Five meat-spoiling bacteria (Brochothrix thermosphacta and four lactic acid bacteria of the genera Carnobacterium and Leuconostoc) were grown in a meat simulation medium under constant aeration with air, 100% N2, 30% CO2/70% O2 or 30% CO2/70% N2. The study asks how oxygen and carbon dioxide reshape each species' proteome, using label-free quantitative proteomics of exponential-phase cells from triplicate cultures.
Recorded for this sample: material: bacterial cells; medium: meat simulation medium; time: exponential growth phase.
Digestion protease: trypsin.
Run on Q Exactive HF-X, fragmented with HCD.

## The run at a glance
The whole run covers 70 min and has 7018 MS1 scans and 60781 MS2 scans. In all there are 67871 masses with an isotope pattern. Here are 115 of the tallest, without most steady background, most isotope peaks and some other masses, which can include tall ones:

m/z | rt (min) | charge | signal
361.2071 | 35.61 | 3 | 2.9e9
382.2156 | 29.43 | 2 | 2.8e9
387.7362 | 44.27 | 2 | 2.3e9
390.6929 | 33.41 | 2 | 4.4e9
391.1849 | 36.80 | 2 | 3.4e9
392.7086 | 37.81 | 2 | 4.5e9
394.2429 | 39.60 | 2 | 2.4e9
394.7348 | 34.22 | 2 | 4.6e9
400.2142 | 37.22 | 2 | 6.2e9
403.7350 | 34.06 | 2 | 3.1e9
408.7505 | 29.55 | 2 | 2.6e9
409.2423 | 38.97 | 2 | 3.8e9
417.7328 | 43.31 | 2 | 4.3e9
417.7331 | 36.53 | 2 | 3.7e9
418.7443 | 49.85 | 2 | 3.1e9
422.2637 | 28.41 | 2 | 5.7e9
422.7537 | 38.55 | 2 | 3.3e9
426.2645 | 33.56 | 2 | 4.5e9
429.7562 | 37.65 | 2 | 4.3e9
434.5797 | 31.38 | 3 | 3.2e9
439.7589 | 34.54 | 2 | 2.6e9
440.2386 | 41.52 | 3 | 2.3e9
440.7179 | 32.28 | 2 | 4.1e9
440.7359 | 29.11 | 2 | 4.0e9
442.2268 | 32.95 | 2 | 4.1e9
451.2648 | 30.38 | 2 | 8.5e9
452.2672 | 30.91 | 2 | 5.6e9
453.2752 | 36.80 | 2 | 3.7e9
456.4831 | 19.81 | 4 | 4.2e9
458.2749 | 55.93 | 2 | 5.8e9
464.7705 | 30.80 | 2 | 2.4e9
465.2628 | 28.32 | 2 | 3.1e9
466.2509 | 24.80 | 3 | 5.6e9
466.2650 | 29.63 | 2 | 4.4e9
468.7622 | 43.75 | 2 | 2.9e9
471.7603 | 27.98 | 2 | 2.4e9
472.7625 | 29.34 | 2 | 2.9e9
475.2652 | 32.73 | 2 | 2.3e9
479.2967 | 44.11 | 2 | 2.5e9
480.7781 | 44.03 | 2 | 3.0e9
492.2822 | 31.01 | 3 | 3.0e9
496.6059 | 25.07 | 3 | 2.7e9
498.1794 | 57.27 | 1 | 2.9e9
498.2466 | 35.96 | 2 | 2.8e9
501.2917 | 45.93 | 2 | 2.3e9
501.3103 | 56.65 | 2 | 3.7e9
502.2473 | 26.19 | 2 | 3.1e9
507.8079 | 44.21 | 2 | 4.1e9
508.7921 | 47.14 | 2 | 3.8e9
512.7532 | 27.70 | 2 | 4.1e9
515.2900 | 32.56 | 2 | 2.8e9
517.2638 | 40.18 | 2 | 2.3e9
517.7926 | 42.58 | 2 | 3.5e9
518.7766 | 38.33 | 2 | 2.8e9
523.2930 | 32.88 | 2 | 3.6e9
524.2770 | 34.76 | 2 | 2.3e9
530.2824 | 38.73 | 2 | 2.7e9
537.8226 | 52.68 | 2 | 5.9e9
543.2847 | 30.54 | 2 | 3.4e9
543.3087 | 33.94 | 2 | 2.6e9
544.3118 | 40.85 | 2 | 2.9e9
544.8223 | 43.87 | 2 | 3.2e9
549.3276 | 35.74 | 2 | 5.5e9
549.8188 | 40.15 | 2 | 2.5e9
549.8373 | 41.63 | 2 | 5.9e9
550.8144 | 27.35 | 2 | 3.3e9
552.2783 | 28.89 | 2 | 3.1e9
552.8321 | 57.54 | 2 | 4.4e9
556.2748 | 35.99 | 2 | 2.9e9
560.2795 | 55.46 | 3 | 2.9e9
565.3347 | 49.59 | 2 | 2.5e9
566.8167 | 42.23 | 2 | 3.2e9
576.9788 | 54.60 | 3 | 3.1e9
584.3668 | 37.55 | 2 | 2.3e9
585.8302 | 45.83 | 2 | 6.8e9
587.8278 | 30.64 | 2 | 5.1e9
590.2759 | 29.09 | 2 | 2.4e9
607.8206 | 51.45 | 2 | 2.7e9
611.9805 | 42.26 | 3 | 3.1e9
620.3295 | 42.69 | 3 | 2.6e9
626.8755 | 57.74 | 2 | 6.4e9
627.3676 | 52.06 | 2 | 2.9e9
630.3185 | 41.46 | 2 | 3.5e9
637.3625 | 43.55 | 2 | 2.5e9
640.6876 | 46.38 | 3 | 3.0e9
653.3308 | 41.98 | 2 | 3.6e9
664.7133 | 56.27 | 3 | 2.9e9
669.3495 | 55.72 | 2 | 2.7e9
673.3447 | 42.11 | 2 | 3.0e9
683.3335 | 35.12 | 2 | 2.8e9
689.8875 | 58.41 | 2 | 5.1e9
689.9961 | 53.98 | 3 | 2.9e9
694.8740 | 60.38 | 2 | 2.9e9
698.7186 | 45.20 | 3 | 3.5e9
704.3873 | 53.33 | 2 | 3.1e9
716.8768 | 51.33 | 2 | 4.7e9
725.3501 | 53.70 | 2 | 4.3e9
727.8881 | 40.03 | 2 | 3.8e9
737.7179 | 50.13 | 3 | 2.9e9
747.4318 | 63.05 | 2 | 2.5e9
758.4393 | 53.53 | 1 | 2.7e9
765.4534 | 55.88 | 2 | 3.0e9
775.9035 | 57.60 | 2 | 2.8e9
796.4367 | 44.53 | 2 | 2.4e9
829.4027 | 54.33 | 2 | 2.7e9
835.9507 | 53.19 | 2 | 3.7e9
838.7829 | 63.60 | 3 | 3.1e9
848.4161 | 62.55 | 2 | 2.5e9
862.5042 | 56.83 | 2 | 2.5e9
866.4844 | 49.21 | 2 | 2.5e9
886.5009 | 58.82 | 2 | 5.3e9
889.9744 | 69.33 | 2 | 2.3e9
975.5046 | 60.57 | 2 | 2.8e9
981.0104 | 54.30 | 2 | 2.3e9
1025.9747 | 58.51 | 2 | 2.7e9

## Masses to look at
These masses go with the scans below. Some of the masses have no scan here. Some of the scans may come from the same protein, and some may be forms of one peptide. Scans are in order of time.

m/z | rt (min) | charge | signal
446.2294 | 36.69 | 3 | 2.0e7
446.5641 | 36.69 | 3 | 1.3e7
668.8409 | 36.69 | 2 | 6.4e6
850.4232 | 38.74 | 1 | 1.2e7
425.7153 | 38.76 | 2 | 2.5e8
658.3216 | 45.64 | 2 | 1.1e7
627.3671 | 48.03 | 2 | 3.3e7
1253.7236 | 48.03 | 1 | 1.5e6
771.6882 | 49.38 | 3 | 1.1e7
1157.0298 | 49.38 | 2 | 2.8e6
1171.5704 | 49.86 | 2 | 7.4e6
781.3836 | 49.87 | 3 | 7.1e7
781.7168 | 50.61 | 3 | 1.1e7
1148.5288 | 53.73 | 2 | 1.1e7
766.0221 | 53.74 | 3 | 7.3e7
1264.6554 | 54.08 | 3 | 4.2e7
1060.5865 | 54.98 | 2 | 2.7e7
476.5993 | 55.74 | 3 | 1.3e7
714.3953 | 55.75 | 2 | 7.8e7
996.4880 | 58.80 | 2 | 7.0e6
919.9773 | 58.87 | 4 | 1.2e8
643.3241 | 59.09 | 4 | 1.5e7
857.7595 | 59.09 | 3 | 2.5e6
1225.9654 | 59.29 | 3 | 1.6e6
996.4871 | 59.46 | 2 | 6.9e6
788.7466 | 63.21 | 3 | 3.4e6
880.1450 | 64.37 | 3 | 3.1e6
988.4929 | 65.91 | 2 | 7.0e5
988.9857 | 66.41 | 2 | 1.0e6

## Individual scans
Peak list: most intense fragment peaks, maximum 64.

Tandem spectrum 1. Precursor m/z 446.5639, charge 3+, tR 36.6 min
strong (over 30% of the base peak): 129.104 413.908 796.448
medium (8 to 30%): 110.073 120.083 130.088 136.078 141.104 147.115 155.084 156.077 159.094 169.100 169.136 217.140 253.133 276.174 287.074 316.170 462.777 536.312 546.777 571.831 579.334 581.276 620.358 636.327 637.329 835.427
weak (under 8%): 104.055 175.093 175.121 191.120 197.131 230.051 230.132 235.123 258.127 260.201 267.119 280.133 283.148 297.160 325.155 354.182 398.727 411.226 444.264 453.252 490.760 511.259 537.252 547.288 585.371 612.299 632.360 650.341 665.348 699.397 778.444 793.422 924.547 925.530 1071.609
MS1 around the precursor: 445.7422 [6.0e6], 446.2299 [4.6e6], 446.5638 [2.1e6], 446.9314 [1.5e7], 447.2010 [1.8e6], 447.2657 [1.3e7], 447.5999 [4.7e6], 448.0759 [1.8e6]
Rank 1: IMAWSDKSDGVK with an M+1 precursor
Confidence: fairly high
Identified fragments:
m/z 104.055: immonium M
m/z 129.104: y1-H2O
m/z 130.088: y1-NH3
m/z 147.115: y1
m/z 159.094: immonium W
m/z 217.140: a2
m/z 316.170: b3
m/z 511.259: y9 2+
m/z 537.252: b10-H2O 2+
m/z 546.777: y10 2+
m/z 612.299: y11 2+
m/z 835.427: y8

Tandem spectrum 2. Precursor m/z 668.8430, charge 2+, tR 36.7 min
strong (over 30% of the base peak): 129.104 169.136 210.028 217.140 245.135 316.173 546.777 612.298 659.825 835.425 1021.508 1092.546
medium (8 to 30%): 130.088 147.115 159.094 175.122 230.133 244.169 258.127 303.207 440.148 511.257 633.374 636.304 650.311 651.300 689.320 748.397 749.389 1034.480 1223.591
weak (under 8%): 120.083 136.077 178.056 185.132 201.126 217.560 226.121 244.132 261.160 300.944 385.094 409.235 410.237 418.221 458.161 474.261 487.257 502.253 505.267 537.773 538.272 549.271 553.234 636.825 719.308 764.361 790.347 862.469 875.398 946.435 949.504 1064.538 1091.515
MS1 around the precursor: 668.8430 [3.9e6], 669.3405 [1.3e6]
Rank 1: IMAWSDKSDGVK
Confidence: high
Identified fragments:
m/z 129.104: y1-H2O
m/z 130.088: y1-NH3
m/z 147.115: y1
m/z 159.094: immonium W
m/z 217.140: a2
m/z 230.133: internal AW-CO
m/z 244.132: internal DK
m/z 245.135: b2
m/z 258.127: internal AW
m/z 303.207: y3
m/z 316.173: b3
m/z 418.221: y8 2+
m/z 474.261: a4
m/z 487.257: y5-H2O
m/z 502.253: b4
m/z 505.267: y5
m/z 511.257: y9 2+
m/z 537.773: y10-H2O 2+
m/z 538.272: y10-H2O 2+ M+1
m/z 546.777: y10 2+
m/z 612.298: y11 2+
m/z 748.397: y7
m/z 835.425: y8
m/z 1021.508: y9
m/z 1034.480: b9
m/z 1092.546: y10
m/z 1223.591: y11

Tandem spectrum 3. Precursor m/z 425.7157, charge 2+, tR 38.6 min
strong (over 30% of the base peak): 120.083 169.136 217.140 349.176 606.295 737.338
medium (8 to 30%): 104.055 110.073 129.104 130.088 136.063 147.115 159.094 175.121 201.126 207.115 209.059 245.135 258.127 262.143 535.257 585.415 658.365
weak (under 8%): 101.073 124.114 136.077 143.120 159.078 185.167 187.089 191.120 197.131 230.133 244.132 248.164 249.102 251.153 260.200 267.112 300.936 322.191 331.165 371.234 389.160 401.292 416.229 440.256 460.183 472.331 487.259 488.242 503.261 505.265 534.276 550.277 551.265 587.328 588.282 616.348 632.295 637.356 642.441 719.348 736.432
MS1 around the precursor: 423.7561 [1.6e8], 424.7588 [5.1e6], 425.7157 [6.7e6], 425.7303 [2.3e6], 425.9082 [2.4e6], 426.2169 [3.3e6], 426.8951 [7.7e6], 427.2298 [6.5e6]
Relative to scan 2, this peptide measures about 486.25 Da lighter. Recurring here: scan 2's b2 and y1. Shifted by that mass: scan 2's y7 to 262.143 (y2 here), y8 to 349.176 (y3 here), y9 to 535.257 (y4 here), y10 to 606.295 (y5 here), y11 to 737.338 (y6 here).
Rank 1: IMAWSDK
Confidence: high
Identified fragments:
m/z 104.055: immonium M
m/z 129.104: y1-H2O
m/z 130.088: y1-NH3
m/z 147.115: y1
m/z 159.094: immonium W
m/z 217.140: a2
m/z 230.133: internal AW-CO
m/z 244.132: y2-H2O
m/z 245.135: b2
m/z 258.127: internal AW
m/z 262.143: y2
m/z 331.165: y3-H2O
m/z 349.176: y3
m/z 535.257: y4
m/z 588.282: y5-H2O
m/z 606.295: y5
m/z 737.338: y6
Further peaks fit a co-eluting peptide: KPDVFAIQETK [z=3] - y2 248.164, b4 440.256, y4 505.265, b5 587.328, b6 658.365

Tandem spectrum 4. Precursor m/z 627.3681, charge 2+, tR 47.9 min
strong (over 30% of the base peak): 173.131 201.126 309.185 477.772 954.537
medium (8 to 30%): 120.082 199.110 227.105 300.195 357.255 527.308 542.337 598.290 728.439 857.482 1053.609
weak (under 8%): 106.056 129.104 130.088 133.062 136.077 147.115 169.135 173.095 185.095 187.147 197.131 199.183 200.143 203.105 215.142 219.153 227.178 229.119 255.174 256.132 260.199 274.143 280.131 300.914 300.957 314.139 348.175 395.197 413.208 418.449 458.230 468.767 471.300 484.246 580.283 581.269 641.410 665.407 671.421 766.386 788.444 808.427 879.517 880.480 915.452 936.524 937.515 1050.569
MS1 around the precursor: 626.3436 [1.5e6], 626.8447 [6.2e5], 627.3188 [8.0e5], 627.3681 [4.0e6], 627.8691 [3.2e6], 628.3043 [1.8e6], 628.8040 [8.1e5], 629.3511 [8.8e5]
Rank 1: SIVPESVANPLK
Confidence: high
Identified fragments:
m/z 129.104: y1-H2O
m/z 130.088: y1-NH3
m/z 147.115: y1
m/z 169.135: internal VP-CO
m/z 173.131: a2
m/z 197.131: internal VP
m/z 199.110: internal PE-CO
m/z 201.126: b2
m/z 227.105: internal PE
m/z 260.199: y2
m/z 300.195: b3
m/z 314.139: internal PES
m/z 357.255: y3
m/z 413.208: internal VPES
m/z 468.767: y9-H2O 2+
m/z 471.300: y4
m/z 477.772: y9 2+
m/z 484.246: internal PESVA
m/z 527.308: y10 2+
m/z 542.337: y5
m/z 598.290: internal PESVAN
m/z 641.410: y6
m/z 728.439: y7
m/z 857.482: y8
m/z 936.524: y9-H2O
m/z 937.515: y9-NH3
m/z 954.537: y9
m/z 1053.609: y10

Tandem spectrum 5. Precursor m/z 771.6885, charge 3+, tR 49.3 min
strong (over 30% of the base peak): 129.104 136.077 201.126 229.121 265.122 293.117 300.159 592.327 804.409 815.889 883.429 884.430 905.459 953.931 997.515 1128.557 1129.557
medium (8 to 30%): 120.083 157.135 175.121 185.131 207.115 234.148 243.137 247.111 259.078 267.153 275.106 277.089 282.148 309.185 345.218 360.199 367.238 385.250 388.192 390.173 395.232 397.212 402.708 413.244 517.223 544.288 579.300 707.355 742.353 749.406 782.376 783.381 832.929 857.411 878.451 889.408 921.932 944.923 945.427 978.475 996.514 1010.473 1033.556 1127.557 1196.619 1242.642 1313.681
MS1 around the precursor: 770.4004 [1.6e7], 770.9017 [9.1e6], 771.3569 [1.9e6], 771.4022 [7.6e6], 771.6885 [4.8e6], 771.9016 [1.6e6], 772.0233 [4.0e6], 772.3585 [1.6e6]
Rank 1: EYIEM[+15.9949]FGDDYKTPDGFNVR with an M+1 precursor
Confidence: high
Identified fragments:
m/z 120.083: immonium F
m/z 136.077: immonium Y
m/z 175.121: y1
m/z 265.122: a2
m/z 275.106: b2-H2O
m/z 293.117: b2
m/z 388.192: b3-H2O
m/z 390.173: internal IEM[+15.9949]
m/z 402.708: y7 2+
m/z 592.327: y5
m/z 707.355: y6
m/z 742.353: y13 2+
m/z 804.409: y7
m/z 815.889: y14 2+
m/z 857.411: y15-CH4SO 2+
m/z 889.408: y15 2+
m/z 905.459: y8
m/z 921.932: y16-CH4SO 2+
m/z 944.923: y16-H2O 2+
m/z 945.427: y16-H2O 2+ M+1
m/z 953.931: y16 2+
m/z 978.475: y17-CH4SO 2+
m/z 1010.473: y17 2+
m/z 1033.556: y9
m/z 1196.619: y10

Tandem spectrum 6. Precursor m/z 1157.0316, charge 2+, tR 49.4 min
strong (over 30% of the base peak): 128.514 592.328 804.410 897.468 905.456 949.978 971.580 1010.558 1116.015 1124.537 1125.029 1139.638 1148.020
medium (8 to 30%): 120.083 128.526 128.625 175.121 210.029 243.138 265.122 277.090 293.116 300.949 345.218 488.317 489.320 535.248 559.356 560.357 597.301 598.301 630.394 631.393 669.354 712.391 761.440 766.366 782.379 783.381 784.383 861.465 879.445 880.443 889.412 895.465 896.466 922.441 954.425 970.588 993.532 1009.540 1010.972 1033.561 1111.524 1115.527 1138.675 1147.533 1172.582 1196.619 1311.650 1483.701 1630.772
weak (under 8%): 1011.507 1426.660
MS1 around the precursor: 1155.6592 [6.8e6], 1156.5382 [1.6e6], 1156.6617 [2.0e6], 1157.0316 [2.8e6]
Rank 1: EYIEM[+15.9949]FGDDYKTPDGFNVR with an M+1 precursor
Confidence: high
Identified fragments:
m/z 120.083: immonium F
m/z 175.121: y1
m/z 265.122: a2
m/z 293.116: b2
m/z 535.248: b4
m/z 592.328: y5
m/z 804.410: y7
m/z 889.412: y15 2+
m/z 905.456: y8
m/z 1033.561: y9
m/z 1147.533: parent-H2O 2+
m/z 1148.020: parent-NH3 2+
m/z 1196.619: y10
m/z 1311.650: y11
m/z 1483.701: y13
m/z 1630.772: y14

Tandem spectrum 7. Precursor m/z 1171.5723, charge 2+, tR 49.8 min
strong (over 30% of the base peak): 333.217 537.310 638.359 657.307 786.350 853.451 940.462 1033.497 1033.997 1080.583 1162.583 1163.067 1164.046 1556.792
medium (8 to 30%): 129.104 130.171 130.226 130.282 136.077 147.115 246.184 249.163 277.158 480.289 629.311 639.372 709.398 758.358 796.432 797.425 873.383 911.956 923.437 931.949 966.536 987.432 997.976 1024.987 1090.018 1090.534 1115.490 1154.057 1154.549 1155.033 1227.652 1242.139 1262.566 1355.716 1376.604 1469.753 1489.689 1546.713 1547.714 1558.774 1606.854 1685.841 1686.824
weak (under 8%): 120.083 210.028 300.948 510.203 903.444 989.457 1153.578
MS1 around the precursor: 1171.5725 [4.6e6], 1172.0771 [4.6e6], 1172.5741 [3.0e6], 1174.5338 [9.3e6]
Rank 1: YLADGHESNQFNLGSATGFSVK
Confidence: high
Identified fragments:
m/z 120.083: immonium F
m/z 129.104: y1-H2O
m/z 136.077: immonium Y
m/z 147.115: y1
m/z 246.184: y2
m/z 249.163: a2
m/z 277.158: b2
m/z 333.217: y3
m/z 480.289: y4
m/z 537.310: y5
m/z 629.311: a6
m/z 638.359: y6
m/z 657.307: b6
m/z 709.398: y7
m/z 758.358: a7
m/z 786.350: b7
m/z 796.432: y8
m/z 853.451: y9
m/z 873.383: b8
m/z 903.444: y17-NH3 2+
m/z 911.956: y17 2+
m/z 931.949: y18-NH3 2+
m/z 940.462: y18 2+
m/z 966.536: y10
m/z 987.432: b9
m/z 989.457: y19-NH3 2+
m/z 997.976: y19 2+
m/z 1024.987: y20-NH3 2+
m/z 1033.497: y20 2+
m/z 1033.997: y20 2+ M+1
m/z 1080.583: y11
m/z 1115.490: b10
m/z 1163.067: parent-NH3 2+
m/z 1227.652: y12
m/z 1262.566: b11
m/z 1355.716: y13
m/z 1376.604: b12
m/z 1469.753: y14
m/z 1489.689: b13
m/z 1546.713: b14
m/z 1547.714: b14 M+1
m/z 1556.792: y15
m/z 1685.841: y16

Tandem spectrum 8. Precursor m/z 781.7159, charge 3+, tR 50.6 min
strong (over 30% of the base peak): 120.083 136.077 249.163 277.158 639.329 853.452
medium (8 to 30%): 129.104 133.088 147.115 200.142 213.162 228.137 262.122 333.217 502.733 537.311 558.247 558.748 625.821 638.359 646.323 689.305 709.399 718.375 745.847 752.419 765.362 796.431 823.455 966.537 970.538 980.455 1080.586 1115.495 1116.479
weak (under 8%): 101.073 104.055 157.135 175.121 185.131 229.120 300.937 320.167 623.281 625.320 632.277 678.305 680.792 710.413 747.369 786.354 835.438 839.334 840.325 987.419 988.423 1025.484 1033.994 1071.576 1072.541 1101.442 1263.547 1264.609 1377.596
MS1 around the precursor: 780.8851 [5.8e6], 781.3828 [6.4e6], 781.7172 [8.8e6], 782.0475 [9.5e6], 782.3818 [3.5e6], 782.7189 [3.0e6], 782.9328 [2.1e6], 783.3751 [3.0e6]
Against scan 7, this peptide measures about 1.00 Da heavier. Shared peaks include scan 7's y3, y5, y6, y7, y8, y9, y10 and y11. Shifted by that mass, divided by the ion's charge: scan 7's b9 to 988.423, b10 to 1116.479, b11 to 1263.547, b12 to 1377.596, y20 2+ to 1033.994.
Rank 1: YLADGHESN[+0.9840]QFNLGSATGFSVK
Confidence: medium
Alternatives: YLADGHESNQ[+0.9840]FNLGSATGFSVK - very low
Identified fragments, assuming the first:
m/z 101.073: immonium Q
m/z 120.083: immonium F
m/z 129.104: y1-H2O
m/z 136.077: immonium Y
m/z 147.115: y1
m/z 157.135: internal LA-CO
m/z 185.131: internal LA
m/z 200.142: internal NL-CO
m/z 228.137: internal NL
m/z 249.163: a2
m/z 262.122: internal FN
m/z 277.158: b2
m/z 333.217: y3
m/z 537.311: y5
m/z 558.748: b10 2+
m/z 632.277: b11 2+
m/z 638.359: y6
m/z 680.792: b12-NH3 2+
m/z 689.305: b12 2+
m/z 709.399: y7
m/z 745.847: b13 2+
m/z 786.354: b7
m/z 796.431: y8
m/z 835.438: y9-H2O
m/z 853.452: y9
m/z 966.537: y10
m/z 988.423: b9
m/z 1025.484: y20-NH3 2+
m/z 1033.994: y20 2+
m/z 1080.586: y11
m/z 1116.479: b10
m/z 1263.547: b11
m/z 1377.596: b12

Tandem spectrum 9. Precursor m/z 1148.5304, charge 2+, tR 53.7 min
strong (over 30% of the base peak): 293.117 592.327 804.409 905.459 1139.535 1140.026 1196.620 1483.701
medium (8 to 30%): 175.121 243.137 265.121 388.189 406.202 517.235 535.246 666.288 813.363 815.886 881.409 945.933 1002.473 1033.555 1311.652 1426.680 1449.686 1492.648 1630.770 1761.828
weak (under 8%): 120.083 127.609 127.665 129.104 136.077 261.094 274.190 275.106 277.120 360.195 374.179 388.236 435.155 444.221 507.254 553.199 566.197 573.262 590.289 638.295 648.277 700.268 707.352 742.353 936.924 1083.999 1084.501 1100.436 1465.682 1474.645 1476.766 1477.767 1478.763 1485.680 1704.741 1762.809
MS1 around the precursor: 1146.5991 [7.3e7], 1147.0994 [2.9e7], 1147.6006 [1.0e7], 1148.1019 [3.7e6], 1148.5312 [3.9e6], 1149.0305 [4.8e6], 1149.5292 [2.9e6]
Rank 1: EYIEMFGDDYKTPDGFNVR
Confidence: high
Identified fragments:
m/z 120.083: immonium F
m/z 136.077: immonium Y
m/z 175.121: y1
m/z 243.137: internal IE
m/z 261.094: internal EM
m/z 265.121: a2
m/z 274.190: y2
m/z 275.106: b2-H2O
m/z 293.117: b2
m/z 374.179: internal IEM
m/z 388.189: b3-H2O
m/z 388.236: y3
m/z 406.202: b3
m/z 435.155: internal FGDD
m/z 507.254: a4
m/z 517.235: b4-H2O
m/z 535.246: b4
m/z 592.327: y5
m/z 638.295: a5
m/z 648.277: b5-H2O
m/z 666.288: b5
m/z 707.352: y6
m/z 742.353: y13 2+
m/z 804.409: y7
m/z 813.363: b6
m/z 815.886: y14 2+
m/z 881.409: y15 2+
m/z 905.459: y8
m/z 936.924: y16-H2O 2+
m/z 945.933: y16 2+
m/z 1002.473: y17 2+
m/z 1033.555: y9
m/z 1083.999: y18 2+
m/z 1084.501: y18 2+ M+1
m/z 1100.436: b9
m/z 1140.026: parent-NH3 2+
m/z 1196.620: y10
m/z 1311.652: y11
m/z 1426.680: y12
m/z 1465.682: y13-H2O
m/z 1474.645: b12-H2O
m/z 1483.701: y13
m/z 1492.648: b12
m/z 1630.770: y14
m/z 1704.741: b14

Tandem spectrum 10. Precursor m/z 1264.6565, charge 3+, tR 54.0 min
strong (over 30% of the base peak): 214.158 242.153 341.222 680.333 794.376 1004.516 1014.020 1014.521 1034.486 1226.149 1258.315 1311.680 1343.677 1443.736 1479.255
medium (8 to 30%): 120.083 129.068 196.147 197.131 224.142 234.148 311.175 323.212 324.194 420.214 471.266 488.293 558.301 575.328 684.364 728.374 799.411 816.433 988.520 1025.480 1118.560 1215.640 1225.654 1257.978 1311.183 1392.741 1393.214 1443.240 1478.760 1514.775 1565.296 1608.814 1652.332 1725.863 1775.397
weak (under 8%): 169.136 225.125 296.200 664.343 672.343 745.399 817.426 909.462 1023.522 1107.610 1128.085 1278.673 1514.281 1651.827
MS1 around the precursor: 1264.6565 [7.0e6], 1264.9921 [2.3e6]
Rank 1: QIVFSSTAATYGNPVN[+0.9840]IPIKETDPQNPINPYGESK with an M+1 precursor
Confidence: medium
Alternatives: QIVFSSTAATYGN[+0.9840]PVNIPIKETDPQNPINPYGESK with an M+1 precursor - very low
Identified fragments, assuming the first:
m/z 120.083: immonium F
m/z 169.136: internal PV-CO
m/z 197.131: internal PV
m/z 214.158: a2
m/z 224.142: b2-H2O
m/z 225.125: b2-NH3
m/z 234.148: y2
m/z 242.153: b2
m/z 311.175: internal NPV
m/z 323.212: b3-H2O
m/z 324.194: b3-NH3
m/z 341.222: b3
m/z 420.214: y4
m/z 471.266: b4-NH3
m/z 488.293: b4
m/z 558.301: b5-NH3
m/z 575.328: b5
m/z 672.343: y12 2+
m/z 680.333: y6
m/z 684.364: internal PIKETD
m/z 745.399: b7-H2O
m/z 794.376: y7
m/z 816.433: b8-H2O
m/z 817.426: b8-NH3
m/z 988.520: b10-H2O
m/z 1004.516: y9
m/z 1014.020: y18 2+
m/z 1014.521: y18 2+ M+1
m/z 1118.560: y10
m/z 1128.085: y20 2+
m/z 1215.640: b23-H2O 2+
m/z 1226.149: y22 2+
m/z 1258.315: parent-H2O 3+
m/z 1311.680: y24 2+
m/z 1343.677: y12
m/z 1393.214: y25 2+
m/z 1443.736: y26 2+
m/z 1479.255: y27 2+
m/z 1514.775: y28 2+
m/z 1565.296: y29 2+
m/z 1608.814: y30 2+
m/z 1651.827: b16
m/z 1652.332: y31 2+
m/z 1725.863: y32 2+
m/z 1775.397: y33 2+

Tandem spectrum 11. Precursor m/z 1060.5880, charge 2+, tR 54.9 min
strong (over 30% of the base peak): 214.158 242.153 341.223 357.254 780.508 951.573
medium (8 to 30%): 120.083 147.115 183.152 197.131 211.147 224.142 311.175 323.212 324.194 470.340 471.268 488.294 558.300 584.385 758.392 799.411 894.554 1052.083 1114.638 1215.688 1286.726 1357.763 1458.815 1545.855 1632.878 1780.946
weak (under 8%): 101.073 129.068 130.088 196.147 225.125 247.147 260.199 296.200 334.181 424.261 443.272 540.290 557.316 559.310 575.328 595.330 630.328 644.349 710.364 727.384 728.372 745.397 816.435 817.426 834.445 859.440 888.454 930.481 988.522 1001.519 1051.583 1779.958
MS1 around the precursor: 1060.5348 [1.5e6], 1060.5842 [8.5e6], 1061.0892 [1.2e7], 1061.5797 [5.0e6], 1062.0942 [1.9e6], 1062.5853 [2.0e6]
Rank 1: QIVFSSTAATYGNPVNIPIK
Confidence: high
Identified fragments:
m/z 101.073: a1
m/z 120.083: immonium F
m/z 130.088: y1-NH3
m/z 147.115: y1
m/z 183.152: internal IP-CO
m/z 197.131: internal PV
m/z 211.147: internal IP
m/z 214.158: a2
m/z 224.142: b2-H2O
m/z 225.125: b2-NH3
m/z 242.153: b2
m/z 247.147: internal VF
m/z 260.199: y2
m/z 311.175: internal NPV
m/z 323.212: b3-H2O
m/z 324.194: b3-NH3
m/z 334.181: internal VFS
m/z 341.223: b3
m/z 357.254: y3
m/z 424.261: internal PVNI
m/z 470.340: y4
m/z 471.268: b4-NH3
m/z 488.294: b4
m/z 557.316: b5-H2O
m/z 558.300: b5-NH3
m/z 575.328: b5
m/z 584.385: y5
m/z 644.349: b6-H2O
m/z 745.397: b7-H2O
m/z 780.508: y7
m/z 816.435: b8-H2O
m/z 817.426: b8-NH3
m/z 834.445: b8
m/z 888.454: b9-NH3
m/z 894.554: y8
m/z 951.573: y9
m/z 988.522: b10-H2O
m/z 1051.583: parent-H2O 2+
m/z 1052.083: parent-H2O 2+ M+1
m/z 1114.638: y10
m/z 1215.688: y11
m/z 1286.726: y12
m/z 1357.763: y13
m/z 1458.815: y14
m/z 1545.855: y15
m/z 1632.878: y16
m/z 1779.958: y17

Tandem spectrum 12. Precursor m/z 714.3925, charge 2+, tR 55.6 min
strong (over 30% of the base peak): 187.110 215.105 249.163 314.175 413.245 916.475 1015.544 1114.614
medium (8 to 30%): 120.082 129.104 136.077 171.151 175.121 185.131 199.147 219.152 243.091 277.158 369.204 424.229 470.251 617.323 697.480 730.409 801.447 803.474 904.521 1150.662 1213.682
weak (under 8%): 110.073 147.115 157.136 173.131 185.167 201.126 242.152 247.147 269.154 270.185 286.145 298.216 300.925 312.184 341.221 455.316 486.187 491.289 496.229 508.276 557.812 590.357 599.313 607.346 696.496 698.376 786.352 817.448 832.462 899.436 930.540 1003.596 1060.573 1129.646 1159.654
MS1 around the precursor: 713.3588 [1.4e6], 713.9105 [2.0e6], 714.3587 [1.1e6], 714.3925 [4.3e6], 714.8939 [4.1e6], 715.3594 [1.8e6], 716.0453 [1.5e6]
Rank 1: DVVVVDALFTGHR
Confidence: high
Identified fragments:
m/z 110.073: immonium H
m/z 120.082: immonium F
m/z 157.136: internal AL-CO
m/z 171.151: internal VV-CO
m/z 175.121: y1
m/z 185.131: internal AL
m/z 187.110: a2
m/z 199.147: internal VV
m/z 215.105: b2
m/z 286.145: internal VDA
m/z 298.216: internal VVV
m/z 312.184: y2
m/z 314.175: b3
m/z 369.204: y3
m/z 413.245: b4
m/z 470.251: y4
m/z 508.276: y9 2+
m/z 557.812: y10 2+
m/z 599.313: y5-H2O
m/z 607.346: y11 2+
m/z 617.323: y5
m/z 698.376: b7
m/z 730.409: y6
m/z 801.447: y7
m/z 916.475: y8
m/z 1015.544: y9
m/z 1114.614: y10
m/z 1213.682: y11

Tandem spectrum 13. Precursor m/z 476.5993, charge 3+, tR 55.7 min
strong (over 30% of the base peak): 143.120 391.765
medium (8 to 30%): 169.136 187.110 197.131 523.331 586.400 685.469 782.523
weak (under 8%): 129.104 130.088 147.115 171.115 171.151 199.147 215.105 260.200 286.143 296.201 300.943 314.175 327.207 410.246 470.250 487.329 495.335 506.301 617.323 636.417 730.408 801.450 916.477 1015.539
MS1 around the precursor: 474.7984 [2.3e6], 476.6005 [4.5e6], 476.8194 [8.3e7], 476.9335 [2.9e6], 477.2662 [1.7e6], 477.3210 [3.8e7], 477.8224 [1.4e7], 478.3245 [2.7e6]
Same neutral mass as scan 12, at another charge and at about the same time. Recurring here: that scan's b2, b3, y4, y5, y6, y7, y8 and y9.
Rank 1: DVVVVDALFTGHR
Confidence: fairly high
Identified fragments:
m/z 187.110: a2
m/z 215.105: b2
m/z 314.175: b3
m/z 470.250: y4
m/z 617.323: y5
m/z 730.408: y6
m/z 801.450: y7
m/z 916.477: y8
m/z 1015.539: y9

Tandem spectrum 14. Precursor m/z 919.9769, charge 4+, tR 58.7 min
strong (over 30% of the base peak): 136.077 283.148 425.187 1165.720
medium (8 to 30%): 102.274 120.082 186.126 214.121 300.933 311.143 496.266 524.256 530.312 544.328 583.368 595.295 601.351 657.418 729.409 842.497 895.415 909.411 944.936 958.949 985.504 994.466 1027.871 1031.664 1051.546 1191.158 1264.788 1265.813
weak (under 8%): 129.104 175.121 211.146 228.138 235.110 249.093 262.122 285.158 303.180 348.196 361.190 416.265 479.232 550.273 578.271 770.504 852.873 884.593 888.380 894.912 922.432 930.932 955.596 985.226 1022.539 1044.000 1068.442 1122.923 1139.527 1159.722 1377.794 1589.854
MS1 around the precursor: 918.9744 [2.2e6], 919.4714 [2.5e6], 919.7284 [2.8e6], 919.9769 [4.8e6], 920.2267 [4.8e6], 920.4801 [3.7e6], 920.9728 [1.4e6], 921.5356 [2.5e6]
Rank 1: YFNVAGAAEDGSIGEDHTPETHLVPIILQAGLGQR with an M+1 precursor
Confidence: fairly high
Identified fragments:
m/z 120.082: immonium F
m/z 136.077: immonium Y
m/z 175.121: y1
m/z 186.126: internal NV-CO
m/z 211.146: internal PI
m/z 214.121: internal NV
m/z 228.138: internal VAG
m/z 262.122: internal FN
m/z 283.148: a2
m/z 285.158: internal NVA
m/z 303.180: y2
m/z 311.143: b2
m/z 361.190: internal FNV
m/z 425.187: b3
m/z 524.256: b4
m/z 530.312: y5
m/z 578.271: b5-NH3
m/z 583.368: y11 2+
m/z 595.295: b5
m/z 601.351: y6
m/z 729.409: y7
m/z 842.497: y8
m/z 1027.871: y30 3+
m/z 1051.546: y31 3+
m/z 1165.720: y11
m/z 1264.788: y12

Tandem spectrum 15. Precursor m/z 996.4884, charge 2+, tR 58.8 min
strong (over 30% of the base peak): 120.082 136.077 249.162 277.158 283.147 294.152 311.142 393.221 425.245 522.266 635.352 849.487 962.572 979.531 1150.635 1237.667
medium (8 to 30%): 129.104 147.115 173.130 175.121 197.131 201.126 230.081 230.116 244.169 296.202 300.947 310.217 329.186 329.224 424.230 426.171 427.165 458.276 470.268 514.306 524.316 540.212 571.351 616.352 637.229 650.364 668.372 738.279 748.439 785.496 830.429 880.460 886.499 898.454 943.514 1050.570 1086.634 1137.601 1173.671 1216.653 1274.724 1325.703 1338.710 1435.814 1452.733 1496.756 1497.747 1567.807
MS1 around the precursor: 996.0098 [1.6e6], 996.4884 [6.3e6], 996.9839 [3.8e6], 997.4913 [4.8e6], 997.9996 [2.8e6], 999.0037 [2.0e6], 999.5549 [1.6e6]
Rank 1: YFDNNTSGMITLLEVM[+15.9949]K
Confidence: high
Identified fragments:
m/z 120.082: immonium F
m/z 129.104: y1-H2O
m/z 136.077: immonium Y
m/z 147.115: y1
m/z 230.081: internal DN
m/z 283.147: a2
m/z 294.152: y2
m/z 311.142: b2
m/z 329.224: y3-CH4SO
m/z 393.221: y3
m/z 426.171: b3
m/z 522.266: y4
m/z 540.212: b4
m/z 571.351: y5-CH4SO
m/z 635.352: y5
m/z 637.229: b5-NH3
m/z 738.279: b6-NH3
m/z 748.439: y6
m/z 849.487: y7
m/z 962.572: y8
m/z 1086.634: y10-CH4SO
m/z 1150.635: y10
m/z 1173.671: y11-CH4SO
m/z 1237.667: y11
m/z 1274.724: y12-CH4SO
m/z 1338.710: y12

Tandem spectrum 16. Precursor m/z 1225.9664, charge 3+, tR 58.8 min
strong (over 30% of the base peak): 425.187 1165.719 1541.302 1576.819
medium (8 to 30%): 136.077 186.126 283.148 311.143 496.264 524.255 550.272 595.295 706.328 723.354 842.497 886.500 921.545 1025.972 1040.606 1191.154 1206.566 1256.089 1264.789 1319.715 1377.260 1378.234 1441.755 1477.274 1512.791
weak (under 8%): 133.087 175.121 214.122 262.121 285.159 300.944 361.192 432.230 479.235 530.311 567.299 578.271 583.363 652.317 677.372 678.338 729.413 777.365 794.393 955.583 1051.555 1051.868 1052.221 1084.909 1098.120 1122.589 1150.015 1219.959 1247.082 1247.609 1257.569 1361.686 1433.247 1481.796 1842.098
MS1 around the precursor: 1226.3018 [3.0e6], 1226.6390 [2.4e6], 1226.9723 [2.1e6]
Rank 1: YFNVAGAAEDGSIGEDHTPETHLVPIILQAGLGQR
Confidence: high
Identified fragments:
m/z 136.077: immonium Y
m/z 175.121: y1
m/z 186.126: internal NV-CO
m/z 214.122: internal NV
m/z 262.121: internal FN
m/z 283.148: a2
m/z 285.159: internal NVA
m/z 311.143: b2
m/z 361.192: internal FNV
m/z 425.187: b3
m/z 432.230: internal FNVA
m/z 496.264: a4
m/z 524.255: b4
m/z 530.311: y5
m/z 567.299: a5
m/z 578.271: b5-NH3
m/z 583.363: y11 2+
m/z 595.295: b5
m/z 652.317: b6
m/z 677.372: internal PETHLV
m/z 706.328: b7-NH3
m/z 723.354: b7
m/z 729.413: y7
m/z 777.365: b8-NH3
m/z 794.393: b8
m/z 842.497: y8
m/z 921.545: y17 2+
m/z 955.583: y9
m/z 1040.606: y19 2+
m/z 1098.120: y20 2+
m/z 1122.589: y33 3+
m/z 1150.015: b22 2+
m/z 1165.719: y11
m/z 1191.154: y22 2+
m/z 1206.566: b23 2+
m/z 1219.959: parent-H2O 3+
m/z 1247.082: b24-H2O 2+
m/z 1256.089: b24 2+
m/z 1264.789: y12
m/z 1319.715: y25 2+
m/z 1433.247: y27-NH3 2+
m/z 1441.755: y27 2+
m/z 1477.274: y28 2+
m/z 1512.791: y29 2+
m/z 1541.302: y30 2+
m/z 1576.819: y31 2+
m/z 1842.098: y17

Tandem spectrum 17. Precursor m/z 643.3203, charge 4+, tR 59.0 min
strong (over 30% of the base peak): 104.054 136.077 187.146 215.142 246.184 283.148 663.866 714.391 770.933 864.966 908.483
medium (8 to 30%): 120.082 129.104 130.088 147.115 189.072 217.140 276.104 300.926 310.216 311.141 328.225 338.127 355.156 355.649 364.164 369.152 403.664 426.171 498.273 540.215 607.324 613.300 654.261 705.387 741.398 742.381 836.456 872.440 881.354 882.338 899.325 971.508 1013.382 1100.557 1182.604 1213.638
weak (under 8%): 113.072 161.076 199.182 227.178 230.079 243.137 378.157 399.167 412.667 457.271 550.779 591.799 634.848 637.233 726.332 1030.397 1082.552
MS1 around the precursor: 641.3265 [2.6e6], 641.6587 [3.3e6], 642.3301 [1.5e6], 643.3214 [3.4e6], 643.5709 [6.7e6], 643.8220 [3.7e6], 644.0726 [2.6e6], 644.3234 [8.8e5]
Relative to scan 15, this peptide measures about 578.29 Da heavier. The peaks in common include scan 15's b2, b3, b4 and y1. Shifted by that mass: that scan's y2 to 872.440 (y7 here), y3 to 971.508 (y8 here), y4 to 1100.557 (y9 here), y5 to 1213.638 (y10 here).
Rank 1: YFDNNTSGMITLLEVMKDHDVK
Confidence: high
Identified fragments:
m/z 104.054: immonium M
m/z 120.082: immonium F
m/z 129.104: y1-H2O
m/z 130.088: y1-NH3
m/z 136.077: immonium Y
m/z 147.115: y1
m/z 161.076: internal GM-CO
m/z 187.146: internal IT-CO
m/z 189.072: internal GM
m/z 199.182: internal LL-CO
m/z 215.142: internal IT
m/z 227.178: internal LL
m/z 230.079: internal DN
m/z 243.137: internal LE
m/z 246.184: y2
m/z 276.104: internal SGM
m/z 283.148: a2
m/z 310.216: internal ITL-H2O
m/z 311.141: b2
m/z 328.225: internal ITL
m/z 426.171: b3
m/z 457.271: internal TLLE
m/z 498.273: y4
m/z 540.215: b4
m/z 550.779: y9 2+
m/z 607.324: y10 2+
m/z 613.300: y5
m/z 637.233: b5-NH3
m/z 654.261: b5
m/z 663.866: y11 2+
m/z 705.387: y12-H2O 2+
m/z 714.391: y12 2+
m/z 741.398: y6
m/z 770.933: y13 2+
m/z 836.456: y14 2+
m/z 864.966: y15 2+
m/z 872.440: y7
m/z 881.354: b8-H2O
m/z 882.338: b8-NH3
m/z 908.483: y16 2+
m/z 971.508: y8
m/z 1013.382: b9-NH3
m/z 1030.397: b9
m/z 1082.552: y9-H2O
m/z 1100.557: y9
m/z 1213.638: y10

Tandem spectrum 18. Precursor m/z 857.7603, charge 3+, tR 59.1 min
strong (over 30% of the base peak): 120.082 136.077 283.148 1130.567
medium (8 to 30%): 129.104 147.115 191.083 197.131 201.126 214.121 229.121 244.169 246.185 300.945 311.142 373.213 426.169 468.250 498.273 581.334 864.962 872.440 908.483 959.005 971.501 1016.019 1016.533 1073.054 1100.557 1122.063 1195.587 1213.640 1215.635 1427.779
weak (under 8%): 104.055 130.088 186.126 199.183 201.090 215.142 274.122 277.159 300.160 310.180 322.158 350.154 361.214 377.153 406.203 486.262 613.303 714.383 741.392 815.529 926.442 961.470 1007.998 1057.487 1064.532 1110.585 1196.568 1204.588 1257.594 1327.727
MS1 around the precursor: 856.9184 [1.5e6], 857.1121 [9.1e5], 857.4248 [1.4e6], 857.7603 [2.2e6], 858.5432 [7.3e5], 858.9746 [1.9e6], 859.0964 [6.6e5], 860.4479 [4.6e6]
Rank 1: YFDNNTSGMITLLEVMKDHDVK with an M+1 precursor
Confidence: high
Identified fragments:
m/z 104.055: immonium M
m/z 120.082: immonium F
m/z 129.104: y1-H2O
m/z 130.088: y1-NH3
m/z 136.077: immonium Y
m/z 147.115: y1
m/z 197.131: internal IT-H2O
m/z 201.126: internal EV-CO
m/z 215.142: internal IT
m/z 229.121: internal EV
m/z 246.185: y2
m/z 283.148: a2
m/z 311.142: b2
m/z 361.214: y3
m/z 377.153: internal FDN
m/z 426.169: b3
m/z 486.262: y8 2+
m/z 498.273: y4
m/z 613.303: y5
m/z 714.383: y12 2+
m/z 741.392: y6
m/z 864.962: y15 2+
m/z 872.440: y7
m/z 908.483: y16 2+
m/z 959.005: y17 2+
m/z 971.501: y8
m/z 1016.019: y18 2+
m/z 1064.532: y19-NH3 2+
m/z 1073.054: y19 2+
m/z 1100.557: y9
m/z 1122.063: y20-NH3 2+
m/z 1130.567: y20 2+
m/z 1195.587: y21-NH3 2+
m/z 1213.640: y10
m/z 1427.779: y12

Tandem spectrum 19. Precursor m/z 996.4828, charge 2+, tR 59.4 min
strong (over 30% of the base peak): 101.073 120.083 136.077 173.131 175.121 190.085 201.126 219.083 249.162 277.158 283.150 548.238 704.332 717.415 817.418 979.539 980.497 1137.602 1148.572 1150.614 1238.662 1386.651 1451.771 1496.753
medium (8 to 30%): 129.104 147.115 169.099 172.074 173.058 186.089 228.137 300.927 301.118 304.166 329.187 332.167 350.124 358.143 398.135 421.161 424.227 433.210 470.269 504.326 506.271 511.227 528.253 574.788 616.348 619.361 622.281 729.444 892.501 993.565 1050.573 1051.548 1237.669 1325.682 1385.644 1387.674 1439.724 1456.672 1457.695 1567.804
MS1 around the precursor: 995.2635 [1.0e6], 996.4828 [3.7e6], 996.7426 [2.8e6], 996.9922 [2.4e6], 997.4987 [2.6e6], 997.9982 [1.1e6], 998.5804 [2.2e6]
Rank 1: YFDNNTSGM[+15.9949]ITLLEVMK
Confidence: fairly high
Identified fragments:
m/z 120.083: immonium F
m/z 129.104: y1-H2O
m/z 136.077: immonium Y
m/z 147.115: y1
m/z 283.150: a2
m/z 506.271: y4
m/z 619.361: y5
m/z 1237.669: y11

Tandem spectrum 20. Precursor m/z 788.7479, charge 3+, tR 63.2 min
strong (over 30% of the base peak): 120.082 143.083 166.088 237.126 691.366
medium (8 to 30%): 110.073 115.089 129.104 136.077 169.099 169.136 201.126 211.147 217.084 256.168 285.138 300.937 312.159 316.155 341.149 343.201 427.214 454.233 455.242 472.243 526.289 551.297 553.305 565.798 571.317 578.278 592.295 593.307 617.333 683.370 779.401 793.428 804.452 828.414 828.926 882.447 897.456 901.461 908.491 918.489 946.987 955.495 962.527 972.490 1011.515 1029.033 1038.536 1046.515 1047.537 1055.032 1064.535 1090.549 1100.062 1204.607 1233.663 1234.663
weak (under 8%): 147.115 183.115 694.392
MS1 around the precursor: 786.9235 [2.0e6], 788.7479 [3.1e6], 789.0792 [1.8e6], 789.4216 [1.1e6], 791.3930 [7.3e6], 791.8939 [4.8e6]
Rank 1: AALSEVFDKENIEQVVHFAAF
Confidence: high
Identified fragments:
m/z 110.073: immonium H
m/z 115.089: a2
m/z 120.082: immonium F
m/z 143.083: b2
m/z 166.088: y1
m/z 183.115: internal LS-H2O
m/z 201.126: internal LS
m/z 217.084: internal SE
m/z 237.126: y2
m/z 256.168: b3
m/z 285.138: internal HF
m/z 316.155: internal SEV
m/z 343.201: b4
m/z 427.214: internal HFAA
m/z 454.233: b5-H2O
m/z 455.242: internal VHFA
m/z 472.243: b5
m/z 553.305: b6-H2O
m/z 571.317: b6
m/z 592.295: y5
m/z 691.366: y6
m/z 828.926: b15-NH3 2+
m/z 897.456: y15 2+
m/z 901.461: y8-NH3
m/z 918.489: y8
m/z 946.987: y16 2+
m/z 955.495: b17 2+
m/z 1011.515: y17 2+
m/z 1029.033: b18 2+
m/z 1046.515: y18-NH3 2+
m/z 1047.537: y9
m/z 1055.032: y18 2+
m/z 1064.535: b19 2+
m/z 1090.549: b10
m/z 1100.062: b20 2+
m/z 1204.607: b11

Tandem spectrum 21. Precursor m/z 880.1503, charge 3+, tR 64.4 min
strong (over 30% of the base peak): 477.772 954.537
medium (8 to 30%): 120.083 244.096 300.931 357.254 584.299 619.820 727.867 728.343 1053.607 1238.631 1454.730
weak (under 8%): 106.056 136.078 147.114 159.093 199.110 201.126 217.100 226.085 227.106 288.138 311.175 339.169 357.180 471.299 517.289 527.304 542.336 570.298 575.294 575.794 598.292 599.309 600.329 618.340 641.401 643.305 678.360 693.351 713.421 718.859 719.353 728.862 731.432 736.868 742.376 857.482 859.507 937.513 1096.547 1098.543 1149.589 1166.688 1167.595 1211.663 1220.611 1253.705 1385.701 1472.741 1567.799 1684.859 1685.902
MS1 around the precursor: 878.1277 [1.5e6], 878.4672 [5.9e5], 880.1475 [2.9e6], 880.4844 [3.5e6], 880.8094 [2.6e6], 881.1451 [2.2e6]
Relative to scan 4, this peptide measures about 1384.71 Da heavier. Recurring here: that scan's y4, y5, y6, y8, y9, y9 2+, y10 and y10 2+.
Rank 1: ENIEQVVHFAAFSIVPESVANPLK
Confidence: fairly high
Identified fragments:
m/z 120.083: immonium F
m/z 147.114: y1
m/z 199.110: internal PE-CO
m/z 201.126: internal SI
m/z 226.085: b2-H2O
m/z 227.106: internal PE
m/z 244.096: b2
m/z 339.169: b3-H2O
m/z 357.180: b3
m/z 357.254: y3
m/z 471.299: y4
m/z 477.772: y9 2+
m/z 527.304: y10 2+
m/z 542.336: y5
m/z 575.294: b10-H2O 2+
m/z 575.794: b10-NH3 2+
m/z 584.299: b10 2+
m/z 598.292: internal PESVAN
m/z 619.820: b11 2+
m/z 641.401: y6
m/z 693.351: b12 2+
m/z 727.867: b13-H2O 2+
m/z 736.868: b13 2+
m/z 857.482: y8
m/z 937.513: y9-NH3
m/z 954.537: y9
m/z 1053.607: y10
m/z 1096.547: b9
m/z 1149.589: b10-H2O
m/z 1166.688: y11
m/z 1167.595: b10
m/z 1220.611: b11-H2O
m/z 1238.631: b11
m/z 1385.701: b12
m/z 1454.730: b13-H2O
m/z 1472.741: b13
m/z 1567.799: b14-H2O

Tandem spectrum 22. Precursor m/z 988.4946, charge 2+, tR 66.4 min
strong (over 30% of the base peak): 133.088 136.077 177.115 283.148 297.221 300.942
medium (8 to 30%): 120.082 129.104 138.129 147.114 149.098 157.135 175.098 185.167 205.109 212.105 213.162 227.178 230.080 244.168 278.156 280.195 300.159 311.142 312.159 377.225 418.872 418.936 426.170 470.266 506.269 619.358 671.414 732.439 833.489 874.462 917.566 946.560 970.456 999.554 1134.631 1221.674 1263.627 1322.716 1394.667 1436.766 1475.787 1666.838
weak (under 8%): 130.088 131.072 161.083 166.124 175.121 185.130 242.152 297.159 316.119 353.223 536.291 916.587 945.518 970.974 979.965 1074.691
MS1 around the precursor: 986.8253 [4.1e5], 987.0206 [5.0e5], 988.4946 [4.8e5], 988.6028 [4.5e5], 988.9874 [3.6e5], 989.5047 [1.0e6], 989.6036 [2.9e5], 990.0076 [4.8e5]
Against scan 19, the neutral mass is about 15.98 Da lighter. Recurring here: that scan's y1, y4 and y5. Moved by the same mass: scan 19's y11 to 1221.674.
Rank 1: YFDNNTSGMITLLEVMK
Confidence: high
Identified fragments:
m/z 120.082: immonium F
m/z 129.104: y1-H2O
m/z 130.088: y1-NH3
m/z 136.077: immonium Y
m/z 147.114: y1
m/z 278.156: y2
m/z 283.148: a2
m/z 311.142: b2
m/z 377.225: y3
m/z 426.170: b3
m/z 506.269: y4
m/z 619.358: y5
m/z 732.439: y6
m/z 833.489: y7
m/z 979.965: parent-NH3 2+
m/z 1134.631: y10
m/z 1221.674: y11
m/z 1322.716: y12
m/z 1436.766: y13

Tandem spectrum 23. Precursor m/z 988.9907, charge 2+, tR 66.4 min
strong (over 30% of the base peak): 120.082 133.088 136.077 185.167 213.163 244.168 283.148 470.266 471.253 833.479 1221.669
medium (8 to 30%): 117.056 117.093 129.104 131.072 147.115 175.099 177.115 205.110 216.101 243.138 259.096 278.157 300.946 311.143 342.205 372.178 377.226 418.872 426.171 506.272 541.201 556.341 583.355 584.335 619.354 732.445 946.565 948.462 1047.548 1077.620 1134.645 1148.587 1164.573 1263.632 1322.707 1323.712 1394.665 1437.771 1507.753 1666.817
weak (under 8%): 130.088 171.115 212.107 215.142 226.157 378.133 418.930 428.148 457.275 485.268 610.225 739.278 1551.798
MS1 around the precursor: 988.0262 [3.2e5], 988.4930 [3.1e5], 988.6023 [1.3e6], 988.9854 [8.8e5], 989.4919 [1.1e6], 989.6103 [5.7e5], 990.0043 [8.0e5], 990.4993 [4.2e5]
Relative to scan 22, this peptide measures about 0.99 Da heavier. Shared peaks include scan 22's y3, y4, y5, y6, y7, y10, y11 and y12.
Rank 1: YFDN[+0.9840]NTSGMITLLEVMK
Confidence: medium
Alternatives: YFDNN[+0.9840]TSGMITLLEVMK - very low
The peaks do not settle the modification site.
Identified fragments, assuming the first:
m/z 120.082: immonium F
m/z 129.104: y1-H2O
m/z 130.088: y1-NH3
m/z 136.077: immonium Y
m/z 147.115: y1
m/z 278.157: y2
m/z 283.148: a2
m/z 311.143: b2
m/z 342.205: internal LEV
m/z 377.226: y3
m/z 378.133: internal FDN[+0.9840]
m/z 426.171: b3
m/z 506.272: y4
m/z 541.201: b4
m/z 619.354: y5
m/z 732.445: y6
m/z 739.278: b6-NH3
m/z 833.479: y7
m/z 946.565: y8
m/z 1077.620: y9
m/z 1134.645: y10
m/z 1221.669: y11
m/z 1322.707: y12
m/z 1323.712: y12 M+1
m/z 1551.798: y14
m/z 1666.817: y15

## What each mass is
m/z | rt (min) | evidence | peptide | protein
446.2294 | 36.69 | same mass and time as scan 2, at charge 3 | IMAWSDKSDGVK | galE
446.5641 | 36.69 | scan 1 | IMAWSDKSDGVK with an M+1 precursor | galE
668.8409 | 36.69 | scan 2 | IMAWSDKSDGVK | galE
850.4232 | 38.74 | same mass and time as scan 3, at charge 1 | IMAWSDK | galE
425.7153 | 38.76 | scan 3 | IMAWSDK | galE
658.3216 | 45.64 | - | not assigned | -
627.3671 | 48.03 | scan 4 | SIVPESVANPLK | galE
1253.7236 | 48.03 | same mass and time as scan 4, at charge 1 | SIVPESVANPLK | galE
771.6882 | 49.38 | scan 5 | EYIEM[+15.9949]FGDDYKTPDGFNVR with an M+1 precursor | galE
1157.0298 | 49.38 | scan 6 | EYIEM[+15.9949]FGDDYKTPDGFNVR with an M+1 precursor | galE
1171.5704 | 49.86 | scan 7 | YLADGHESNQFNLGSATGFSVK | galE
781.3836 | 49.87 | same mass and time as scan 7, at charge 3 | YLADGHESNQFNLGSATGFSVK | galE
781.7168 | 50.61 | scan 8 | YLADGHESN[+0.9840]QFNLGSATGFSVK (uncertain) | galE
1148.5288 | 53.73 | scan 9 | EYIEMFGDDYKTPDGFNVR | galE
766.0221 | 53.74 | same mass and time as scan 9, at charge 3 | EYIEMFGDDYKTPDGFNVR | galE
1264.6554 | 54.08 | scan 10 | QIVFSSTAATYGNPVN[+0.9840]IPIKETDPQNPINPYGESK with an M+1 precursor (uncertain) | galE
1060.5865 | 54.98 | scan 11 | QIVFSSTAATYGNPVNIPIK | galE
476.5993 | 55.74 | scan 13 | DVVVVDALFTGHR | galE
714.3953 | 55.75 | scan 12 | DVVVVDALFTGHR | galE
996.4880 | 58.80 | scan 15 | YFDNNTSGMITLLEVM[+15.9949]K | galE
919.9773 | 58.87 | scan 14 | YFNVAGAAEDGSIGEDHTPETHLVPIILQAGLGQR with an M+1 precursor | galE
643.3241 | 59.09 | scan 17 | YFDNNTSGMITLLEVMKDHDVK | galE
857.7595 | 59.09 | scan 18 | YFDNNTSGMITLLEVMKDHDVK with an M+1 precursor | galE
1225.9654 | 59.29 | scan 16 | YFNVAGAAEDGSIGEDHTPETHLVPIILQAGLGQR | galE
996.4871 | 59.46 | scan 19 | YFDNNTSGM[+15.9949]ITLLEVMK | galE
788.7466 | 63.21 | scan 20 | AALSEVFDKENIEQVVHFAAF | galE
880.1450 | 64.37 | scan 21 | ENIEQVVHFAAFSIVPESVANPLK | galE
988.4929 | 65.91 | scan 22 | YFDNNTSGMITLLEVMK | galE
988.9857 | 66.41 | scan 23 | YFDN[+0.9840]NTSGMITLLEVMK (site uncertain) | galE

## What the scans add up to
- Scans 1, 2, 3, 4, 5, 6, 7, 8, 9, 10, 11, 12, 13, 14, 15, 16, 17, 18, 19, 20, 21, 22 and 23: 13 peptides of UDP-glucose 4-epimerase (galE, A0AB35G1G7). These scans cover residues 26-38, 56-145, 151-162, 168-221 and 239-260 of its 330 residues.